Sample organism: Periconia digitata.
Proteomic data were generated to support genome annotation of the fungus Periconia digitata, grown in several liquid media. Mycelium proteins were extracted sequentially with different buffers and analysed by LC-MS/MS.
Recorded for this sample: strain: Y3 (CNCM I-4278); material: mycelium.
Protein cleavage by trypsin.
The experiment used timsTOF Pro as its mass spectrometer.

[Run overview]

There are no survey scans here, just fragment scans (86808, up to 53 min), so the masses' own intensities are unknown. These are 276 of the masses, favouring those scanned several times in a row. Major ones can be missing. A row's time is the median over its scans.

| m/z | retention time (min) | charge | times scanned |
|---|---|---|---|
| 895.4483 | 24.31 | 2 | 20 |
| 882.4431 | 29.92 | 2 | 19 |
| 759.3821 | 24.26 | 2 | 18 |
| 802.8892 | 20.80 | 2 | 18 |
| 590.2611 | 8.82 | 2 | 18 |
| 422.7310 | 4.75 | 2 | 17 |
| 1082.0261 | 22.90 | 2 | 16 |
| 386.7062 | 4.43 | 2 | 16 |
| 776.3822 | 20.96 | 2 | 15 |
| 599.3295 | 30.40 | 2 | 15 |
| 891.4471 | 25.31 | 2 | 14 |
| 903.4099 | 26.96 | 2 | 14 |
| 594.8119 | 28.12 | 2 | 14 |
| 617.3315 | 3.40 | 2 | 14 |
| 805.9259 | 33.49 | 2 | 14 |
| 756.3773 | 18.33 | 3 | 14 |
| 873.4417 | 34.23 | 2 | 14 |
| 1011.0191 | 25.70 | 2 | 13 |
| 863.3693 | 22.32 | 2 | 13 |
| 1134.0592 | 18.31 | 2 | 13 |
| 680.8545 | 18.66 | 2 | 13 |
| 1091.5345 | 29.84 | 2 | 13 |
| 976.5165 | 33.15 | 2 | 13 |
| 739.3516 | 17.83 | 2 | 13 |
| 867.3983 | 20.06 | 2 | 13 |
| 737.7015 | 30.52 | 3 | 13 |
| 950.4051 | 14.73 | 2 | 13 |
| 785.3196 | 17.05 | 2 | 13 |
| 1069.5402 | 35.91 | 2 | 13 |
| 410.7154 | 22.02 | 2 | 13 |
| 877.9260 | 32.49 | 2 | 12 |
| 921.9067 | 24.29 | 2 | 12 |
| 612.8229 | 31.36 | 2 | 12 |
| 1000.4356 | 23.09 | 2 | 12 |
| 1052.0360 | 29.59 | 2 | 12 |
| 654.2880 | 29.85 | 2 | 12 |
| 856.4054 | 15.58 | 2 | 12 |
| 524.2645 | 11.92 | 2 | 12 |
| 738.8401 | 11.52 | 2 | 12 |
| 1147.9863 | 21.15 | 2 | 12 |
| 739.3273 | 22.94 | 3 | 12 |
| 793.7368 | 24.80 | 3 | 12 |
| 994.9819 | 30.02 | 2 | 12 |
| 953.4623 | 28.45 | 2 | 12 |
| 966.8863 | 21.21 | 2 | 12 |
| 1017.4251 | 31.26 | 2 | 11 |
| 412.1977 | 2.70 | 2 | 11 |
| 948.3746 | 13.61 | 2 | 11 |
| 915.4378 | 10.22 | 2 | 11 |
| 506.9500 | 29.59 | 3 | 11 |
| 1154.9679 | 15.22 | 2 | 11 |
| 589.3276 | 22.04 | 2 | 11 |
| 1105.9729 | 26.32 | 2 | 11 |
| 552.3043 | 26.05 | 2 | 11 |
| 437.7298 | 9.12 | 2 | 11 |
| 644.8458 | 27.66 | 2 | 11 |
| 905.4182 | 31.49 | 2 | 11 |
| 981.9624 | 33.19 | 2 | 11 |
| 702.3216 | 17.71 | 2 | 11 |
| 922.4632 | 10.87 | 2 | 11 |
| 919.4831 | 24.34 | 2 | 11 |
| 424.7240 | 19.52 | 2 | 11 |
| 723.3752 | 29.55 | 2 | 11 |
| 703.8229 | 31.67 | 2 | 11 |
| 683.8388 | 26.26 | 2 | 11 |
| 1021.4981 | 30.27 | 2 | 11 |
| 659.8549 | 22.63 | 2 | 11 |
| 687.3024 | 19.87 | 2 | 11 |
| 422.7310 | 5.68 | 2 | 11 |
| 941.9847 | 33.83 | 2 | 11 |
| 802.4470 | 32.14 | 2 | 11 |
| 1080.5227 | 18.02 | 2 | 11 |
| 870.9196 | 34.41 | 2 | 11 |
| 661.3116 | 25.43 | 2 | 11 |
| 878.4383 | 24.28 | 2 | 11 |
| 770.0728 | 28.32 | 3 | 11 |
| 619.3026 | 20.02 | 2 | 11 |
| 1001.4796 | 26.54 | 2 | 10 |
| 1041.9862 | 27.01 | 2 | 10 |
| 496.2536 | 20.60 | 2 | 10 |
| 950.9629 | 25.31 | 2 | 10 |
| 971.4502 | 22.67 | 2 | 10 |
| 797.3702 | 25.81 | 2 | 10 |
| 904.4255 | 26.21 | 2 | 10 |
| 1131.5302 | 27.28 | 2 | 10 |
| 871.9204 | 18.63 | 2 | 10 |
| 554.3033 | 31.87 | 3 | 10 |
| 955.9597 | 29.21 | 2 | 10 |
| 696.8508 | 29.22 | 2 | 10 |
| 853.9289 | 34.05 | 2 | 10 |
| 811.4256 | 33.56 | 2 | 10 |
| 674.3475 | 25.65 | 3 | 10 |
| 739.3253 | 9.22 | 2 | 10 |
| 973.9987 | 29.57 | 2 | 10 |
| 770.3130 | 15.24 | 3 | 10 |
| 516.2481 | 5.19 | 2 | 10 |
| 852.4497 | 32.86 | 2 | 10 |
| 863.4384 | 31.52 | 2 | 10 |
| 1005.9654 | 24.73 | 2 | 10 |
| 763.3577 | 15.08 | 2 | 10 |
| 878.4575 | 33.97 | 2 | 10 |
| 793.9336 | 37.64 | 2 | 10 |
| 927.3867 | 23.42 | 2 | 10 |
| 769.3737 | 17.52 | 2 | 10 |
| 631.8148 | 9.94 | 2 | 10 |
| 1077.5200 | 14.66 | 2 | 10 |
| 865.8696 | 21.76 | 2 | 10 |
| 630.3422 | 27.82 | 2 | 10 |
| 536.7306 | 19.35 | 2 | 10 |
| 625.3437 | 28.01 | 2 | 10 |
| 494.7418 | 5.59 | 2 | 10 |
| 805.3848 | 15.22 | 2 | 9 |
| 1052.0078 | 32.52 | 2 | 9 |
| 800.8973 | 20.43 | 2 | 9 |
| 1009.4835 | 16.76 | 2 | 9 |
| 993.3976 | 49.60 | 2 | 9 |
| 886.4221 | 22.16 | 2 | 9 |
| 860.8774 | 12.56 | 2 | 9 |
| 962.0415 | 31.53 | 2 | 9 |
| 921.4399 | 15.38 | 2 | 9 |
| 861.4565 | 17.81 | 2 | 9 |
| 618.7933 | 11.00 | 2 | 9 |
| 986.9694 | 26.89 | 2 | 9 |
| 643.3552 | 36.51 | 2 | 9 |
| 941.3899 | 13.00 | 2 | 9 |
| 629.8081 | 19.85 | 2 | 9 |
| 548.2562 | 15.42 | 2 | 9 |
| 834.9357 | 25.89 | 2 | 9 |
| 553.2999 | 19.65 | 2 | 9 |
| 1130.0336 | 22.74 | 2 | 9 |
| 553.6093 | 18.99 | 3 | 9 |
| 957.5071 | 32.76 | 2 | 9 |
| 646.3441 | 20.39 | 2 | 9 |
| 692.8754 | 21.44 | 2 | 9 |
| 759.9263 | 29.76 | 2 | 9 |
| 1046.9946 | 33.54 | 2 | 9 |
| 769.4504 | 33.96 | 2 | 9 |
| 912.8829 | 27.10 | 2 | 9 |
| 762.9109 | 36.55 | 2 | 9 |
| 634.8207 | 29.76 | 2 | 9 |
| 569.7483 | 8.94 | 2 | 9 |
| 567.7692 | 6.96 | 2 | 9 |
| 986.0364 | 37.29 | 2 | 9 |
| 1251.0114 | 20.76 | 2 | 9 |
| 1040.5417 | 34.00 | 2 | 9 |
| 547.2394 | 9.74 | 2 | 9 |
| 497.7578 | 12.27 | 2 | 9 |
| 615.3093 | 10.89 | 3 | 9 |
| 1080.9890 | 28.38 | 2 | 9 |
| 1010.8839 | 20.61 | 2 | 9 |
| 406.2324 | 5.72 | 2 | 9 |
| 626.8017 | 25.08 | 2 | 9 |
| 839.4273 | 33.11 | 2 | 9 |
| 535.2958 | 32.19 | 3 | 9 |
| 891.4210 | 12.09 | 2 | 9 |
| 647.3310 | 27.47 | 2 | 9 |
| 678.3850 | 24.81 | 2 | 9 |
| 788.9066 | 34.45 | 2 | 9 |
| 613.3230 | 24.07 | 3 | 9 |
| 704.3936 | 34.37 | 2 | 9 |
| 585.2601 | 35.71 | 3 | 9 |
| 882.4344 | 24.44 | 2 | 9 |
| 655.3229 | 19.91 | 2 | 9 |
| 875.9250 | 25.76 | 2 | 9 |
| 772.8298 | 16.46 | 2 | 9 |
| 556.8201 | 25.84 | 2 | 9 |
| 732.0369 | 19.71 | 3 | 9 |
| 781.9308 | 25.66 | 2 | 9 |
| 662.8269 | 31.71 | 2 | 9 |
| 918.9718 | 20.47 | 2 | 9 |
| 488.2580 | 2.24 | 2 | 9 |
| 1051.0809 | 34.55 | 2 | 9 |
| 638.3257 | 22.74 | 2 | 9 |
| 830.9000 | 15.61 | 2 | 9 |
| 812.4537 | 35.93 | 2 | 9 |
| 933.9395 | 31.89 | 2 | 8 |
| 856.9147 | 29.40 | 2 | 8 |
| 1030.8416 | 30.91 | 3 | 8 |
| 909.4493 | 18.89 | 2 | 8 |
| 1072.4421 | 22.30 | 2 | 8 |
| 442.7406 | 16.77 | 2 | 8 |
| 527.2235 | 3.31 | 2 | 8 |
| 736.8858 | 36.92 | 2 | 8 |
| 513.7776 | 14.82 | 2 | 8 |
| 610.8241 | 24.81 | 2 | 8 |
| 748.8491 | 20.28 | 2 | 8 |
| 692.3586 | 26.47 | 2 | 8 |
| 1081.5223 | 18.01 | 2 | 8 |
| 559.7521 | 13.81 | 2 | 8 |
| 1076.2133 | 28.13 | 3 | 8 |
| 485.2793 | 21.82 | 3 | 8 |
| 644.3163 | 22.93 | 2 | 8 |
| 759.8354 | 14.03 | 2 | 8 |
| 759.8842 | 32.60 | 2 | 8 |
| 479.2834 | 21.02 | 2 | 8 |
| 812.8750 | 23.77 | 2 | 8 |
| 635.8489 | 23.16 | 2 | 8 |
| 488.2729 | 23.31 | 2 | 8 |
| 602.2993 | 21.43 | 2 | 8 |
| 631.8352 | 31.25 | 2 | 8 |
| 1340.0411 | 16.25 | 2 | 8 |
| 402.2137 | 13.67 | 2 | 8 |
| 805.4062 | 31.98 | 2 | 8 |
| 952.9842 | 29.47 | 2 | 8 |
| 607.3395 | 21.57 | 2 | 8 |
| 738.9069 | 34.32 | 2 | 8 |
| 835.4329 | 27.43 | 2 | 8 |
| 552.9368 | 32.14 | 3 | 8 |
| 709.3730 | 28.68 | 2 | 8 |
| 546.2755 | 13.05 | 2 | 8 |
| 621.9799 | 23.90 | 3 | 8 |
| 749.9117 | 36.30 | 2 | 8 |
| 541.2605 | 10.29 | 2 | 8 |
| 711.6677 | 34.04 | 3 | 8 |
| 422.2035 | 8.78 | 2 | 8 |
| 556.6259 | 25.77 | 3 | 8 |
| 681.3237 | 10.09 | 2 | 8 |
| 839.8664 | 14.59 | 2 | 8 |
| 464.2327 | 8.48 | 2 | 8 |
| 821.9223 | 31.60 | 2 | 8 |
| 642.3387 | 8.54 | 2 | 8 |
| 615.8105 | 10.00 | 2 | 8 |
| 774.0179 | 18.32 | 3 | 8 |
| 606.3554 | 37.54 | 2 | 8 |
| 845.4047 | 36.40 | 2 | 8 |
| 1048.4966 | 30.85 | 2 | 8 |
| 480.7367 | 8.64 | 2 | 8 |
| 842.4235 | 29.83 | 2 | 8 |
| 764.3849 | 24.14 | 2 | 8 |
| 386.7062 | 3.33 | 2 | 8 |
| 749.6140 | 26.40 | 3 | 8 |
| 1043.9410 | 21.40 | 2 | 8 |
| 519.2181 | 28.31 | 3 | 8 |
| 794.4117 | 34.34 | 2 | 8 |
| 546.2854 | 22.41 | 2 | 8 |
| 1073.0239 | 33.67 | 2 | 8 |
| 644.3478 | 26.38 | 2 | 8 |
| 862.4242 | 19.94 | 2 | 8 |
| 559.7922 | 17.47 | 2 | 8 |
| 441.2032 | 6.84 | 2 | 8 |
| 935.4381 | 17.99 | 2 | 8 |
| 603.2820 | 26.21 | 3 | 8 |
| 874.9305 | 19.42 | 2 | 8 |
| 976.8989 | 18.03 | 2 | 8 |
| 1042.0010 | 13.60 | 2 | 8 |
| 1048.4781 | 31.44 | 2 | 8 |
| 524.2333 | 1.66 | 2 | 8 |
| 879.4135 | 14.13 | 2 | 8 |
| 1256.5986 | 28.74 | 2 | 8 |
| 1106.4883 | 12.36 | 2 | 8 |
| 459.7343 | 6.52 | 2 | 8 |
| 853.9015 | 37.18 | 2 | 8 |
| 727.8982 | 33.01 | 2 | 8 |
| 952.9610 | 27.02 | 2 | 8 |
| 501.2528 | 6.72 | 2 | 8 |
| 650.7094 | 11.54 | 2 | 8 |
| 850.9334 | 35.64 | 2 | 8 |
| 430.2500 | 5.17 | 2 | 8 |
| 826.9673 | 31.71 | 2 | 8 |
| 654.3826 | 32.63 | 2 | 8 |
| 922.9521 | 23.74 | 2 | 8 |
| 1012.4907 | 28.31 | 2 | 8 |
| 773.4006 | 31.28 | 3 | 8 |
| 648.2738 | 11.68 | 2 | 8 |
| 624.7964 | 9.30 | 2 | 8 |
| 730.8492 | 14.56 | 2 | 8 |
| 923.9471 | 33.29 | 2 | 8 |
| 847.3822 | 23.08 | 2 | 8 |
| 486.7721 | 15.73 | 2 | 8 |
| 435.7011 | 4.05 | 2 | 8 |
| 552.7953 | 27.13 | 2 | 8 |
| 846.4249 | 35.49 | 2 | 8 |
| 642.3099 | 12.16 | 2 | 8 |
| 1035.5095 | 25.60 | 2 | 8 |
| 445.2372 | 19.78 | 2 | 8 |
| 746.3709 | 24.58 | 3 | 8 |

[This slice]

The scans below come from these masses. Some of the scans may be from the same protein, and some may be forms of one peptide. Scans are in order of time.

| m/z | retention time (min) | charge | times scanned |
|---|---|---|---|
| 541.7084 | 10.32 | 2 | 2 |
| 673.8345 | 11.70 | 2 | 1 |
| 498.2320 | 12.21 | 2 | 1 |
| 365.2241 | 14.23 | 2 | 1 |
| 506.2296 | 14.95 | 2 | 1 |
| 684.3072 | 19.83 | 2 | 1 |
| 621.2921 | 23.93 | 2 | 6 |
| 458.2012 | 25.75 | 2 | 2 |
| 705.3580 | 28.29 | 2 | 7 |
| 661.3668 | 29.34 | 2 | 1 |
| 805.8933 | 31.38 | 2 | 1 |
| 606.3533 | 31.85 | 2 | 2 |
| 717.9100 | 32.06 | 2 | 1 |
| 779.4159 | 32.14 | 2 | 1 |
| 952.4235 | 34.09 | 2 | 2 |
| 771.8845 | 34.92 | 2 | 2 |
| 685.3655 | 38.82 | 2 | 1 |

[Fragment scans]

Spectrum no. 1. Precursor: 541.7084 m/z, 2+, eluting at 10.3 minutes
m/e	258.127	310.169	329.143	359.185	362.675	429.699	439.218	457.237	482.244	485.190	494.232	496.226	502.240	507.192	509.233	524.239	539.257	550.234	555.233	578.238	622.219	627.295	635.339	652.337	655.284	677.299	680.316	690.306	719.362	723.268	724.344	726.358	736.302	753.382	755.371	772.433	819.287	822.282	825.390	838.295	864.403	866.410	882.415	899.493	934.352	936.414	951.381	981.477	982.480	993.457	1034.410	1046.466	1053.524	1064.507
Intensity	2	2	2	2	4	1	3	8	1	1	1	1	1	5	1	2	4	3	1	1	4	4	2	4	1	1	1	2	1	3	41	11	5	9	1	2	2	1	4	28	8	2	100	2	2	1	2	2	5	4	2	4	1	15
Assignment: MIDTDGC[Carbamidomethyl]DR (confidence 0.90)
Fragment matches: 838.295 = y7 | 507.192 = y4 | 622.219 = y5 | 723.268 = y6 | 951.381 = y8 | 934.352 = y8-NH3
Likely also present: TVGTPTSEYK (2+, m/z 541.77): 439.218 = y3 | 627.295 = y5 | 724.344 = y6 | 825.390 = y7 | 882.415 = y8 | 981.477 = y9

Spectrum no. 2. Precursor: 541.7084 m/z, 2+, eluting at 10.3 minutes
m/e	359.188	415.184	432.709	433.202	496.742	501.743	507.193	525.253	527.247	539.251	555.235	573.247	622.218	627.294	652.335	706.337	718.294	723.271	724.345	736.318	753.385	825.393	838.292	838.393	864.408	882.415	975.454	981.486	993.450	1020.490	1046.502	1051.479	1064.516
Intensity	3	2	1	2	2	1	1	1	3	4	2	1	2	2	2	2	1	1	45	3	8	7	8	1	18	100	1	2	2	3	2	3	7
Same precursor as scan 1 and at about the same time. Recurring here: that scan's y4, y5, y6 and y7.
Assignment: MIDTDGC[Carbamidomethyl]DR (confidence 0.90)
Fragment matches: 838.292 = y7 | 622.218 = y5 | 723.271 = y6 | 507.193 = y4
Likely also present: TVGTPTSEYK (2+, m/z 541.77): 627.294 = y5 | 825.393 = y7 | 882.415 = y8 | 981.486 = y9

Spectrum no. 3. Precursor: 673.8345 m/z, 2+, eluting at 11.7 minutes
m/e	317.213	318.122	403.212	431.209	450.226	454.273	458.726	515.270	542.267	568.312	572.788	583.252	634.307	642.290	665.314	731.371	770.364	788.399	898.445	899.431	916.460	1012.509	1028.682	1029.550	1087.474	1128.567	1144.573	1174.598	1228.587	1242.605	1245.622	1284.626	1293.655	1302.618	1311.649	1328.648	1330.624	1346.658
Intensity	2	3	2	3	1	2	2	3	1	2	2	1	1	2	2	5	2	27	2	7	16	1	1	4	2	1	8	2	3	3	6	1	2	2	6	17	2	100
Assignment: TTDLQGYNHGIK (confidence 0.99)
Fragment matches: 1346.658 = prec | 788.399 = y7 | 916.460 = y8 | 1144.573 = y10 | 899.431 = y8-NH3 | 1245.622 = y11 | 731.371 = y6 | 1029.550 = y9 | 1228.587 = y11-NH3 | 515.270 = y9^2 | 431.209 = b4 | 318.122 = b3 | 568.312 = y5 | 454.273 = y4 | 665.314 = prec-NH3^2 | 1087.474 = b10 | 317.213 = y3 | 572.788 = y10^2 | 458.726 = y8^2 | 450.226 = y8-NH3^2 | 1012.509 = y9-NH3

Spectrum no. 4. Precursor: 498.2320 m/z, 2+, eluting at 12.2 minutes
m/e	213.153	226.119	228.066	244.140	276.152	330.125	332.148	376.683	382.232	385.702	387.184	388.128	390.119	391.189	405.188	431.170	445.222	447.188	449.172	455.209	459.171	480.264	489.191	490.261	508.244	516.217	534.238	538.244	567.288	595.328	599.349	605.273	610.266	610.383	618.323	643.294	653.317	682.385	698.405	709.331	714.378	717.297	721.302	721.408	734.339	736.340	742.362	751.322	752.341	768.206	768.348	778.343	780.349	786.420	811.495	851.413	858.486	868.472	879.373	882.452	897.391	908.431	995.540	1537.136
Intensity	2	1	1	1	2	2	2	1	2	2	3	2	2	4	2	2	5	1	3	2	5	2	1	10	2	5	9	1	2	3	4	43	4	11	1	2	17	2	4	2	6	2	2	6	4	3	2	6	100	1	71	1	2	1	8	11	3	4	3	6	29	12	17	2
Assignment: SGVFAEEEK (confidence 0.99)
Fragment matches: 752.341 = y6 | 605.273 = y5 | 908.431 = y8 | 851.413 = y7 | 534.238 = y4 | 459.171 = int AEEE | 734.339 = y6-H2O | 391.189 = b4 | 387.184 = y3-H2O | 276.152 = y2 | 330.125 = int AEE | 226.119 = b3-H2O
Likely also present: VEDYVTDR (2+, m/z 498.73): 490.261 = y4 | 653.317 = y5 | 768.348 = y6 | 897.391 = y7

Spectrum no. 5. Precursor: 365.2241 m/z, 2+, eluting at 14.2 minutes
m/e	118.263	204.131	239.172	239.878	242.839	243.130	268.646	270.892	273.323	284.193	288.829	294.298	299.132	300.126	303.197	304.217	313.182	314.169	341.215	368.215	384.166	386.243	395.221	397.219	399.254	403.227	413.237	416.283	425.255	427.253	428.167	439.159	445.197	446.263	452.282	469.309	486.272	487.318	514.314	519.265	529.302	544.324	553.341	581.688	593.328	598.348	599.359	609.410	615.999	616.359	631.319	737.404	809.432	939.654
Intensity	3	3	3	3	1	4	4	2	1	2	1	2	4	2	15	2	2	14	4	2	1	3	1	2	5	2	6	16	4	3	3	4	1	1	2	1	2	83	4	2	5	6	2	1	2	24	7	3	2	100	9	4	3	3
Assignment: LEALVGK (confidence 0.90)
Fragment matches: 616.359 = y6 | 487.318 = y5 | 598.348 = y6-H2O | 416.283 = y4 | 303.197 = y3 | 314.169 = b3 | 413.237 = int EALV | 399.254 = y4-NH3 | 341.215 = int ALVG | 243.130 = b2 | 204.131 = y2 | 427.253 = b4 | 284.193 = int ALV

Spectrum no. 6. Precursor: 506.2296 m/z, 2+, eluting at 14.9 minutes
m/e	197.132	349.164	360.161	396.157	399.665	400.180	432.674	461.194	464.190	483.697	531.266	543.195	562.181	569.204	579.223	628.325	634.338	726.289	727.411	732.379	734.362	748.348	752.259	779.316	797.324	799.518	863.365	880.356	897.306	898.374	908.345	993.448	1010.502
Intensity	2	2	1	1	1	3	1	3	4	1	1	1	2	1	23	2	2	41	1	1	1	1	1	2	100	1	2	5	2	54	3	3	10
Assignment: LTAFDDSDK (confidence 0.99)
Fragment matches: 797.324 = y7 | 898.374 = y8 | 726.289 = y6 | 579.223 = y5 | 880.356 = y8-H2O | 464.190 = y4 | 779.316 = y7-H2O | 349.164 = y3

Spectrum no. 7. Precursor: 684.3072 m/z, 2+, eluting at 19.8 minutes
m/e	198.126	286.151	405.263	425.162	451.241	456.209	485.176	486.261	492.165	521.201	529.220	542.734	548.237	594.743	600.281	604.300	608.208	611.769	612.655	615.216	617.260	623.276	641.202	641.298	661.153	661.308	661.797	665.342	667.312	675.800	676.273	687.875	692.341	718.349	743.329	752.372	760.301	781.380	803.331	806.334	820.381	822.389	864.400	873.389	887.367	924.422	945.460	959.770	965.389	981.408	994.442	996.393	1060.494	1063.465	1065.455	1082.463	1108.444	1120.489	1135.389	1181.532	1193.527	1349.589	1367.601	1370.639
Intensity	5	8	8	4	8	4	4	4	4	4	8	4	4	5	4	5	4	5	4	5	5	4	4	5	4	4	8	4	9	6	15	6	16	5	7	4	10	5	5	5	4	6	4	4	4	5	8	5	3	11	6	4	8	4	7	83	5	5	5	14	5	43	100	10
Assignment: WVTC[Carbamidomethyl]ETIDESK (confidence 0.65); alternatively other (confidence 0.35)
Fragment matches: 1367.601 = prec | 1082.463 = y9 | 692.341 = y6 | 676.273 = b5 | 1181.532 = y10 | 981.408 = y8 | 286.151 = b2 | 529.220 = b4-H2O | 675.800 = prec-NH3^2

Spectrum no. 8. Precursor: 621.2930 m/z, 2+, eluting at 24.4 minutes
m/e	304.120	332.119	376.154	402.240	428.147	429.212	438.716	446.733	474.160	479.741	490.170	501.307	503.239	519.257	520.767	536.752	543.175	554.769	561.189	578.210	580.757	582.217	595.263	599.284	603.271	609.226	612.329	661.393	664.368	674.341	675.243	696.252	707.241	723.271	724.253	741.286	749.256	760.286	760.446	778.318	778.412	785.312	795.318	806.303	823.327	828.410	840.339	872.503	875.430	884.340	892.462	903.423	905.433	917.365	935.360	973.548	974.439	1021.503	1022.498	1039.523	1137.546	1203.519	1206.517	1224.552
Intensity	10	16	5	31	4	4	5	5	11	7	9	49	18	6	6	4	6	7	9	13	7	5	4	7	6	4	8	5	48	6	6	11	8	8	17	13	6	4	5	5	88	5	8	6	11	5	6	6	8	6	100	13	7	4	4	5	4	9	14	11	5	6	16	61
Assignment: DSFNNYVQVR (confidence 0.99)
Fragment matches: 892.462 = y7 | 778.412 = y6 | 501.307 = y4 | 664.368 = y5 | 402.240 = y3 | 724.253 = b6-NH3 | 332.119 = b3-H2O | 1022.498 = y8-NH3 | 578.210 = b5 | 741.286 = b6 | 823.327 = b7-NH3 | 1039.523 = y8 | 561.189 = b5-NH3 | 875.430 = y7-NH3 | 723.271 = b6-H2O | 554.769 = y9-H2O^2 | 840.339 = b7 | 446.733 = y7^2 | 376.154 = int FNN

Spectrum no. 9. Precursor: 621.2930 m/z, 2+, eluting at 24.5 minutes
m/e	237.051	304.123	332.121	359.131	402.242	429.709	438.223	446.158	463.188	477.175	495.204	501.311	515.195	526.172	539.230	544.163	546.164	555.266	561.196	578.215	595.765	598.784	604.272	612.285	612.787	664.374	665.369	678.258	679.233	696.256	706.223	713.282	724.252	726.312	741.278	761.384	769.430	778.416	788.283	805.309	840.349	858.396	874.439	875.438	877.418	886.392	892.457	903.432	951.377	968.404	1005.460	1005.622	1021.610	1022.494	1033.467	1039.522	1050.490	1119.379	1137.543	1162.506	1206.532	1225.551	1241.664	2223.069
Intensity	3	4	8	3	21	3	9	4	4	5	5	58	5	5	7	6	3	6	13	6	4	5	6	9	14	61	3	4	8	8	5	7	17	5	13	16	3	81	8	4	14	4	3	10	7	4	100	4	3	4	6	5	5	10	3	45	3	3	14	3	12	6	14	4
The same precursor as scan 8 and at about the same time. The peaks in common include scan 8's b6, b7, y3, y4, y5, y6, y7 and y8.
Assignment: DSFNNYVQVR (confidence 0.99)
Fragment matches: 892.457 = y7 | 778.416 = y6 | 664.374 = y5 | 501.311 = y4 | 1039.522 = y8 | 402.242 = y3 | 724.252 = b6-NH3 | 761.384 = y6-NH3 | 612.787 = prec-NH3^2 | 840.349 = b7 | 741.278 = b6 | 561.196 = b5-NH3 | 1022.494 = y8-NH3 | 875.438 = y7-NH3 | 438.223 = y7-NH3^2 | 612.285 = prec-H2O^2 | 332.121 = b3-H2O | 713.282 = a6 | 578.215 = b5 | 555.266 = y9-NH3^2 | 968.404 = b8 | 463.188 = int SFNN | 951.377 = b8-NH3

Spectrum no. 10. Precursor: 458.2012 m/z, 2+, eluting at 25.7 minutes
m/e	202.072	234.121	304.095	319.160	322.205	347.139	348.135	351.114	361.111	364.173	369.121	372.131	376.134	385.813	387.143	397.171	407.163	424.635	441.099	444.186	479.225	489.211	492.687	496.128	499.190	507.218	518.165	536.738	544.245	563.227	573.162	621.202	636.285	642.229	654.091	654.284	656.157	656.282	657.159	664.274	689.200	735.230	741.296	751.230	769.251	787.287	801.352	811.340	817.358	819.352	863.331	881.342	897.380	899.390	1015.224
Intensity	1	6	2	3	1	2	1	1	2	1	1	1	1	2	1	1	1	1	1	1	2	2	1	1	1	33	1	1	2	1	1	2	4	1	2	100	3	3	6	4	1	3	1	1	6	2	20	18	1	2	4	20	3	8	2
Assignment: NFFGMGDK (confidence 0.90)
Fragment matches: 654.284 = y6 | 507.218 = y5 | 801.352 = y7 | 234.121 = a2 | 636.285 = y6-H2O | 319.160 = y3 | 304.095 = int MGD | 489.211 = y5-H2O

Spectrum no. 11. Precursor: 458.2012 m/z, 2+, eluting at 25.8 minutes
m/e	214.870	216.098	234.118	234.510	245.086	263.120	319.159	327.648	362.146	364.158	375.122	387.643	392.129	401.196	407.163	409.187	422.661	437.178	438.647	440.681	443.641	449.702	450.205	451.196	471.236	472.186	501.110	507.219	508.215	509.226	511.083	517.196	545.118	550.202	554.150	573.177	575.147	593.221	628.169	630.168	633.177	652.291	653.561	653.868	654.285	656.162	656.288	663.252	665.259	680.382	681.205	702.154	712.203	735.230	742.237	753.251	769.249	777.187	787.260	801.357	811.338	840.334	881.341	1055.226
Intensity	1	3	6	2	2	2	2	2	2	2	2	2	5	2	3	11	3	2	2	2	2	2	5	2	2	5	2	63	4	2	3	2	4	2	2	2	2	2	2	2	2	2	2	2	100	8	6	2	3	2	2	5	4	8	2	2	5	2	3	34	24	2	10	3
Same precursor as scan 10 and at about the same time. Shared peaks include that scan's y3, y5, y6 and y7.
Assignment: NFFGMGDK (confidence 0.99)
Fragment matches: 654.285 = y6 | 507.219 = y5 | 801.357 = y7 | 409.187 = b3 | 450.205 = y4 | 319.159 = y3 | 327.648 = y6^2

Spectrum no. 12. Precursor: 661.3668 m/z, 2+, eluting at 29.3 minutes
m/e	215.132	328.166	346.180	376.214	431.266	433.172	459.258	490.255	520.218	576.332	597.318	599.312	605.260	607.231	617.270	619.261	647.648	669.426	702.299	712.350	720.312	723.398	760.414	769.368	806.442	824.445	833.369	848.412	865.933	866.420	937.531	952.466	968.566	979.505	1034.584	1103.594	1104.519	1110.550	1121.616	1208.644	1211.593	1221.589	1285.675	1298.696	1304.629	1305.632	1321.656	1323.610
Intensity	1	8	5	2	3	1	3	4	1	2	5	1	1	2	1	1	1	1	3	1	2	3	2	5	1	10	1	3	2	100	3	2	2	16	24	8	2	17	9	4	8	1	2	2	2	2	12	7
Assignment: ISSPITFTVTQK (confidence 0.99)
Fragment matches: 1034.584 = y9 | 824.445 = y7 | 1121.616 = y10 | 1103.594 = y10-H2O | 1208.644 = y11 | 459.258 = int PITF | 937.531 = y8 | 723.398 = y6 | 576.332 = y5 | 376.214 = y3 | 806.442 = y7-H2O

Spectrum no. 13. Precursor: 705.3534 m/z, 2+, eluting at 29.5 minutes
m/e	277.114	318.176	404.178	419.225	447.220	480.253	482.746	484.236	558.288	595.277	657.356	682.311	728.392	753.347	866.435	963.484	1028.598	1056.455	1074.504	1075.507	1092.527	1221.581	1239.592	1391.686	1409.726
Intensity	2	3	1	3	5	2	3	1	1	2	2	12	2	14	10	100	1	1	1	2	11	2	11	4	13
Assignment: AVFEPLASDYAAR (confidence 0.99)
Fragment matches: 963.484 = y9 | 753.347 = y7 | 682.311 = y6 | 1092.527 = y10 | 1239.592 = y11 | 866.435 = y8 | 447.220 = b4 | 419.225 = a4 | 318.176 = b3 | 1221.581 = y11-H2O | 657.356 = b6 | 1075.507 = b10-H2O | 595.277 = y5 | 277.114 = int FE | 728.392 = b7 | 480.253 = y4 | 1074.504 = y10-H2O | 484.236 = int PLASD

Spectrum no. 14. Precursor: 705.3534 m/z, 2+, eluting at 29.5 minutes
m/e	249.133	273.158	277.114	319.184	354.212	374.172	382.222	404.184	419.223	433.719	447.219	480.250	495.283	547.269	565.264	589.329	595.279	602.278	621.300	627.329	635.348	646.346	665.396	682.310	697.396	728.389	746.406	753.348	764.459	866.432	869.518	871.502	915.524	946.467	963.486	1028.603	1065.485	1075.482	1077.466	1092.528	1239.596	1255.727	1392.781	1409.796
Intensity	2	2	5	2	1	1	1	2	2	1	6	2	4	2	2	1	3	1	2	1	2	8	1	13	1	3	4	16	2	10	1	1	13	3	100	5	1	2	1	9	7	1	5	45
The same precursor as scan 13 and at about the same time. The peaks in common include scan 13's y4, y5, y6, y7, y8, y9, y10 and y11.
Assignment: AVFEPLASDYAAR (confidence 0.99)
Fragment matches: 963.486 = y9 | 753.348 = y7 | 682.310 = y6 | 866.432 = y8 | 1092.528 = y10 | 1239.596 = y11 | 447.219 = b4 | 277.114 = int FE | 595.279 = y5 | 946.467 = y9-NH3 | 728.389 = b7 | 480.250 = y4 | 1075.482 = b10-H2O | 419.223 = a4 | 433.719 = y8^2

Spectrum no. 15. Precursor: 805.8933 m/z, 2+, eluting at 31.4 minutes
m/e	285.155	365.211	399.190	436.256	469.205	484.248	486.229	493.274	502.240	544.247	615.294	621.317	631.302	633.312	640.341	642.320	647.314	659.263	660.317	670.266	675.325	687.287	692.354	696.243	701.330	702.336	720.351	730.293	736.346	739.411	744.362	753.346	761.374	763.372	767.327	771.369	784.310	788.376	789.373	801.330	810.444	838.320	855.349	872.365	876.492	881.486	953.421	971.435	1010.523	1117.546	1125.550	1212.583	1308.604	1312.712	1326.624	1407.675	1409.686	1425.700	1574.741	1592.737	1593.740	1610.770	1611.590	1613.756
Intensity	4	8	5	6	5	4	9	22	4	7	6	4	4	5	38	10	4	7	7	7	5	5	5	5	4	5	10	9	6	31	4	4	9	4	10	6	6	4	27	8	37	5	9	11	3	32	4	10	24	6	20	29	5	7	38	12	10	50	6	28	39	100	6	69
Assignment: ANVNSDEAAVFGAAFK (confidence 0.99)
Fragment matches: 1610.770 = prec | 1425.700 = y14 | 1326.624 = y13 | 640.341 = y6 | 810.444 = y8 | 881.486 = y9 | 739.411 = y7 | 1212.583 = y12 | 1010.523 = y10 | 493.274 = y5 | 1125.550 = y11 | 1407.675 = y14-H2O | 872.365 = b9 | 971.435 = b10 | 486.229 = b5 | 761.374 = y15-H2O^2 | 730.293 = b7 | 855.349 = b9-NH3 | 801.330 = b8 | 365.211 = y3 | 784.310 = b8-NH3 | 436.256 = y4 | 1308.604 = y13-H2O | 399.190 = b4 | 469.205 = b5-NH3 | 953.421 = b10-H2O | 285.155 = b3

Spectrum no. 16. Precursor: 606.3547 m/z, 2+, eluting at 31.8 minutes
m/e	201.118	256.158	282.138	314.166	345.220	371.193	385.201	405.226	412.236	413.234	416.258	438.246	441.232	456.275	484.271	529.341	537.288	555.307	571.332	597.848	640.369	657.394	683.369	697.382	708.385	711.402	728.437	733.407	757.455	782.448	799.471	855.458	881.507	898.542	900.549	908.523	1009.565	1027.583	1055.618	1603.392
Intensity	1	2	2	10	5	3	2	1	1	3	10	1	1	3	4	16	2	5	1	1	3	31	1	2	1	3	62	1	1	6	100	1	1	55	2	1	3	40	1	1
Assignment: ALEVAAQLAGLR (confidence 0.99)
Fragment matches: 799.471 = y8 | 728.437 = y7 | 898.542 = y9 | 1027.583 = y10 | 657.394 = y6 | 529.341 = y5 | 416.258 = y4 | 314.166 = b3 | 782.448 = y8-NH3 | 345.220 = y3 | 555.307 = b6 | 484.271 = b5 | 413.234 = b4 | 640.369 = y6-NH3 | 1009.565 = y10-H2O | 711.402 = y7-NH3 | 456.275 = a5 | 537.288 = b6-H2O | 683.369 = b7 | 597.848 = prec-NH3^2 | 881.507 = y9-NH3

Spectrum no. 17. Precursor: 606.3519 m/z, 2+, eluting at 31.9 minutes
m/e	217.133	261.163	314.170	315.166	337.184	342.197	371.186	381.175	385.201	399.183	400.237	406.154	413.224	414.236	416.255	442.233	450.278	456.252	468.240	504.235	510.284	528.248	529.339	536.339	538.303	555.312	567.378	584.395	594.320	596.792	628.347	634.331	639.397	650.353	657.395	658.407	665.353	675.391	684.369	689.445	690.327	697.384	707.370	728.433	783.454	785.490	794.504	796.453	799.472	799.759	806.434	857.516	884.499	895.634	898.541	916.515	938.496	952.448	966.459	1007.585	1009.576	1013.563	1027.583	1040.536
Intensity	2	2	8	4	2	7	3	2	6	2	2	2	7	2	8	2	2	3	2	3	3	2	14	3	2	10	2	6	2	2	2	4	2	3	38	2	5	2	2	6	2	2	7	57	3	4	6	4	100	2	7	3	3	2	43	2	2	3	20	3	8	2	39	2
Same precursor as scan 16 and at about the same time. Recurring here: that scan's b6, y4, y5, y6, y7, y8, y9 and y10.
Assignment: ALEVAAQLAGLR (confidence 0.99)
Fragment matches: 799.472 = y8 | 728.433 = y7 | 898.541 = y9 | 1027.583 = y10 | 657.395 = y6 | 529.339 = y5 | 555.312 = b6 | 314.170 = b3 | 1009.576 = y10-H2O | 416.255 = y4 | 342.197 = int LEV | 665.353 = b7-H2O | 796.453 = b8 | 400.237 = y8^2

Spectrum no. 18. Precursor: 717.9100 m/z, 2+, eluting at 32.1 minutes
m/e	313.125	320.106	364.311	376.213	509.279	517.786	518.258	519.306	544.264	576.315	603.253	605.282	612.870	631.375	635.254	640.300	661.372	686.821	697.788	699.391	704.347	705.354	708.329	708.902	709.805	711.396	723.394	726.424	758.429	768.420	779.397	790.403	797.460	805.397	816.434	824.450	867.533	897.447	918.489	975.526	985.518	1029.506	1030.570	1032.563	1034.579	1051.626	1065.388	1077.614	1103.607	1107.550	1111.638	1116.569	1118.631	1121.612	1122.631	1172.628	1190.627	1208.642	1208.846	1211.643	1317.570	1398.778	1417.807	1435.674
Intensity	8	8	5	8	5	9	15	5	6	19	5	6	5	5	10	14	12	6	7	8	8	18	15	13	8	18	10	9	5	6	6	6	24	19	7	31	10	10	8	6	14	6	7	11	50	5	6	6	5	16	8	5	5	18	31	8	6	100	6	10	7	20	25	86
Against scan 12, the neutral mass is about 113.09 Da heavier. Recurring here: that scan's y3, y6, y7, y9, y10 and y11.
Assignment: LISSPITFTVTQK (confidence 0.98)
Fragment matches: 1208.642 = y11 | 1034.579 = y9 | 824.450 = y7 | 1121.612 = y10 | 708.902 = prec-H2O^2 | 661.372 = y12^2 | 723.394 = y6 | 517.786 = y9^2 | 376.213 = y3 | 1190.627 = y11-H2O | 1103.607 = y10-H2O | 509.279 = y9-NH3^2

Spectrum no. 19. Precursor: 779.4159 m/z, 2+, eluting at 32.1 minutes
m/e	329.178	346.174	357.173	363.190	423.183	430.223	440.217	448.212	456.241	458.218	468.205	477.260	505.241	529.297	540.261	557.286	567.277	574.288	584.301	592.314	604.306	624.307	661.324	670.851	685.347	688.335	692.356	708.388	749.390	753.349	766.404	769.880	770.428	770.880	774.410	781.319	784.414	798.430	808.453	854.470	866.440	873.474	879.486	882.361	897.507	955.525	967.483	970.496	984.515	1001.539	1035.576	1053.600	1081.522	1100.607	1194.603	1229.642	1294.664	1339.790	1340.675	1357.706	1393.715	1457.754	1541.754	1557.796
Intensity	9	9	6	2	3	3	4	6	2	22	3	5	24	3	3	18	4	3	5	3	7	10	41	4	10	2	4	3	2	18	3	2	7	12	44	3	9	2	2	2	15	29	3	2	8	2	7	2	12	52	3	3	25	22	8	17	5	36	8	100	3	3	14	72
Assignment: TVQEVQVLGVGWDK (confidence 0.99)
Fragment matches: 1357.706 = y12 | 1001.539 = y9 | 774.410 = y7 | 661.324 = y6 | 873.474 = y8 | 505.241 = y4 | 458.218 = b4 | 1100.607 = y10 | 557.286 = b5 | 1229.642 = y11 | 984.515 = y9-NH3 | 685.347 = b6 | 329.178 = b3 | 784.414 = b7 | 1340.675 = y12-NH3 | 897.507 = b8 | 604.306 = y5 | 357.173 = int VQE | 448.212 = y3 | 670.851 = y12-NH3^2 | 440.217 = b4-H2O | 879.486 = b8-H2O | 1053.600 = b10 | 766.404 = b7-H2O | 1035.576 = b10-H2O | 1393.715 = b13-H2O | 529.297 = a5 | 540.261 = b5-NH3 | 456.241 = int VQEV

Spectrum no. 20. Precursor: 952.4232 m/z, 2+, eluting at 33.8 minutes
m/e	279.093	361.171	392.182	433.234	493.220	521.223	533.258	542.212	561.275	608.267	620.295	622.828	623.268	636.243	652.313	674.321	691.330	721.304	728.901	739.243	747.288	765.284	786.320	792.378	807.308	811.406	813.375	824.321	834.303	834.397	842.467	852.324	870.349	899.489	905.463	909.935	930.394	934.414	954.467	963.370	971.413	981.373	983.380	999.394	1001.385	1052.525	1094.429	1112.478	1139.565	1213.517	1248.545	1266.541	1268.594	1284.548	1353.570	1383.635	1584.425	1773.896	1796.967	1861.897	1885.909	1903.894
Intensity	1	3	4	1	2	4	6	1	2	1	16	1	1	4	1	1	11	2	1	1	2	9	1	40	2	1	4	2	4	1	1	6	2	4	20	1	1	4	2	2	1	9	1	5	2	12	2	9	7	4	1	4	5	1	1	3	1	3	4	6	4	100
Assignment: DYLEDESFITASTADAR (confidence 0.99)
Fragment matches: 792.378 = y8 | 905.463 = y9 | 620.295 = y6 | 1052.525 = y10 | 691.330 = y7 | 981.373 = b8-H2O | 1112.478 = b9 | 765.284 = b6 | 1139.565 = y11 | 533.258 = y5 | 852.324 = b7 | 1268.594 = y12 | 999.394 = b8 | 1213.517 = b10 | 813.375 = y15^2 | 392.182 = b3 | 1266.541 = b11-H2O | 636.243 = b5 | 834.303 = b7-H2O | 521.223 = b4 | 361.171 = int TAST | 1383.635 = y13 | 824.321 = a7 | 747.288 = b6-H2O | 561.275 = y11-H2O^2 | 674.321 = y7-NH3 | 279.093 = b2 | 1284.548 = b11 | 1353.570 = b12-H2O

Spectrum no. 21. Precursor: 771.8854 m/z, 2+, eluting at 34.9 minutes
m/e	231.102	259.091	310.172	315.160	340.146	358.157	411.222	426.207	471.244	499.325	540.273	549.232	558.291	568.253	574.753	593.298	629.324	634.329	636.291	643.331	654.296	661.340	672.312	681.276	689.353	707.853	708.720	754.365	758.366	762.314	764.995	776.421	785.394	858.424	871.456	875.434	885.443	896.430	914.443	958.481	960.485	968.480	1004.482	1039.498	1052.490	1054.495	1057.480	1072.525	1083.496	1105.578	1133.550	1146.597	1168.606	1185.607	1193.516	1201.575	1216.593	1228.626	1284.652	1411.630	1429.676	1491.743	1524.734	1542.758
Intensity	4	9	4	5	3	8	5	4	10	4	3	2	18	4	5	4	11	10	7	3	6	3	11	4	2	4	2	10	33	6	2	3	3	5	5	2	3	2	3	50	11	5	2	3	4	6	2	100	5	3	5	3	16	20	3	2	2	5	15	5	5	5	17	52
Assignment: EEVLNSLEAFTYK (confidence 0.99)
Fragment matches: 1072.525 = y9 | 1542.758 = prec | 958.481 = y8 | 758.366 = y6 | 1185.607 = y10 | 558.291 = y4 | 1284.652 = y11 | 672.312 = b6 | 629.324 = y5 | 634.329 = y11-NH3^2 | 471.244 = b4 | 259.091 = b2 | 358.157 = b3 | 654.296 = b6-H2O | 1054.495 = y9-H2O | 871.456 = y7 | 411.222 = y3 | 568.253 = b5-NH3 | 310.172 = y2 | 593.298 = y10^2 | 540.273 = y4-H2O | 785.394 = b7 | 914.443 = b8 | 340.146 = b3-H2O | 896.430 = b8-H2O

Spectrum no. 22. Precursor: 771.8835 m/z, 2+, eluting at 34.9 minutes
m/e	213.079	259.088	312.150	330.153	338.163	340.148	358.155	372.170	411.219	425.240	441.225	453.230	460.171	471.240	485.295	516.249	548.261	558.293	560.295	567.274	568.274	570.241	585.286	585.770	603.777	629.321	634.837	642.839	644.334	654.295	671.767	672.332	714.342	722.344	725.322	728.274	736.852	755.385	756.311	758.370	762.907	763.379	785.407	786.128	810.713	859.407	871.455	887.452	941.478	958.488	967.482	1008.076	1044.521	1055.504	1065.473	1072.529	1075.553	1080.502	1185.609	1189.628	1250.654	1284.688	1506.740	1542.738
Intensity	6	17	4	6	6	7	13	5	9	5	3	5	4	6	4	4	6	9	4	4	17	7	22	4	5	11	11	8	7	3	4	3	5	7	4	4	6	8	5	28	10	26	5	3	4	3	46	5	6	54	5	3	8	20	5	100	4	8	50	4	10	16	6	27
The same precursor as scan 21 and at about the same time. Shared peaks include scan 21's y3, y4, y5, y6, y7, y8, y9 and y10.
Assignment: EEVLNSLEAFTYK (confidence 0.99)
Fragment matches: 1072.529 = y9 | 958.488 = y8 | 1185.609 = y10 | 871.455 = y7 | 758.370 = y6 | 763.379 = prec-NH3^2 | 585.286 = b5 | 1055.504 = y9-NH3 | 259.088 = b2 | 1284.688 = y11 | 358.155 = b3 | 629.321 = y5 | 558.293 = y4 | 411.219 = y3 | 642.839 = y11^2 | 340.148 = b3-H2O | 941.478 = y8-NH3 | 471.240 = b4 | 785.407 = b7 | 453.230 = b4-H2O | 967.482 = b9-H2O | 567.274 = b5-H2O | 672.332 = b6

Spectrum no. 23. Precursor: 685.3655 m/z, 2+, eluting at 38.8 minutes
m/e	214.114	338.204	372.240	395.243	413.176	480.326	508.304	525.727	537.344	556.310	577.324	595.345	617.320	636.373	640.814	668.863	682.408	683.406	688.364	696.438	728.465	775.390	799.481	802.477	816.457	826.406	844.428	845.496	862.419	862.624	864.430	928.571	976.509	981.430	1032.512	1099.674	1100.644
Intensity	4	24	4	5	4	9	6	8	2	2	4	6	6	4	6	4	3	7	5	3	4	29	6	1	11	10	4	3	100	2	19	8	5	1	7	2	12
Assignment: [Gln->pyro-Glu]-QLLGISSADDIVR (confidence 0.90)
Fragment matches: 862.419 = y8 | 775.390 = y7 | 338.204 = b3 | 1032.512 = y10 | 617.320 = y5 | 508.304 = b5 | 595.345 = b6 | 688.364 = y6 | 844.428 = y8-H2O | 577.324 = b6-H2O

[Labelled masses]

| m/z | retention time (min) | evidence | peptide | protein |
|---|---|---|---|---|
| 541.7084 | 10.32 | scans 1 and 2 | MIDTDGC[Carbamidomethyl]DR | Uncharacterized protein (A0A9W4UIK0) |
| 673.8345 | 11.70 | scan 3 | TTDLQGYNHGIK | Uncharacterized protein (A0A9W4UIK0) |
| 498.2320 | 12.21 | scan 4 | SGVFAEEEK | Uncharacterized protein (A0A9W4UIK0) |
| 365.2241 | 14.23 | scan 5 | LEALVGK | Uncharacterized protein (A0A9W4UIK0) |
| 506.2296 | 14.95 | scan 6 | LTAFDDSDK | Uncharacterized protein (A0A9W4UIK0) |
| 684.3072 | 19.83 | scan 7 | WVTC[Carbamidomethyl]ETIDESK (uncertain) | Uncharacterized protein (A0A9W4UIK0), if the peptide is right |
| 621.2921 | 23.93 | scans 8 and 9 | DSFNNYVQVR | Uncharacterized protein (A0A9W4UIK0) |
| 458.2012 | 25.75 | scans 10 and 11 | NFFGMGDK | Uncharacterized protein (A0A9W4UIK0) |
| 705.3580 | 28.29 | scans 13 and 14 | AVFEPLASDYAAR | Uncharacterized protein (A0A9W4UIK0) |
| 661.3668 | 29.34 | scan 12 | ISSPITFTVTQK | Uncharacterized protein (A0A9W4UIK0) |
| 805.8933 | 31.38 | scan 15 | ANVNSDEAAVFGAAFK | Uncharacterized protein (A0A9W4UIK0) |
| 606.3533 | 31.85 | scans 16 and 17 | ALEVAAQLAGLR | Uncharacterized protein (A0A9W4UIK0) |
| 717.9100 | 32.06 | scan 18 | LISSPITFTVTQK | Uncharacterized protein (A0A9W4UIK0) |
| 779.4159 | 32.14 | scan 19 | TVQEVQVLGVGWDK | Uncharacterized protein (A0A9W4UIK0) |
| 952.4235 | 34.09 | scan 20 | DYLEDESFITASTADAR | Uncharacterized protein (A0A9W4UIK0) |
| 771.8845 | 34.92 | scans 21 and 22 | EEVLNSLEAFTYK | Uncharacterized protein (A0A9W4UIK0) |
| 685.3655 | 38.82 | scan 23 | [Gln->pyro-Glu]-QLLGISSADDIVR | Uncharacterized protein (A0A9W4UIK0) |

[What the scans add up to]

- Scans 1, 2, 3, 4, 5, 6, 8, 9, 10, 11, 12, 13, 14, 15, 16, 17, 18, 19, 20, 21, 22 and 23: 16 peptides of Uncharacterized protein (PDIGIT_LOCUS9452, A0A9W4UIK0). These scans cover residues 112-124, 148-156, 203-214, 278-291, 373-385, 423-429, 434-449, 464-475, 543-561, 594-601, 652-664, 681-689, 695-707 and 710-726 of its 1049 residues. Scan 7 may belong here too.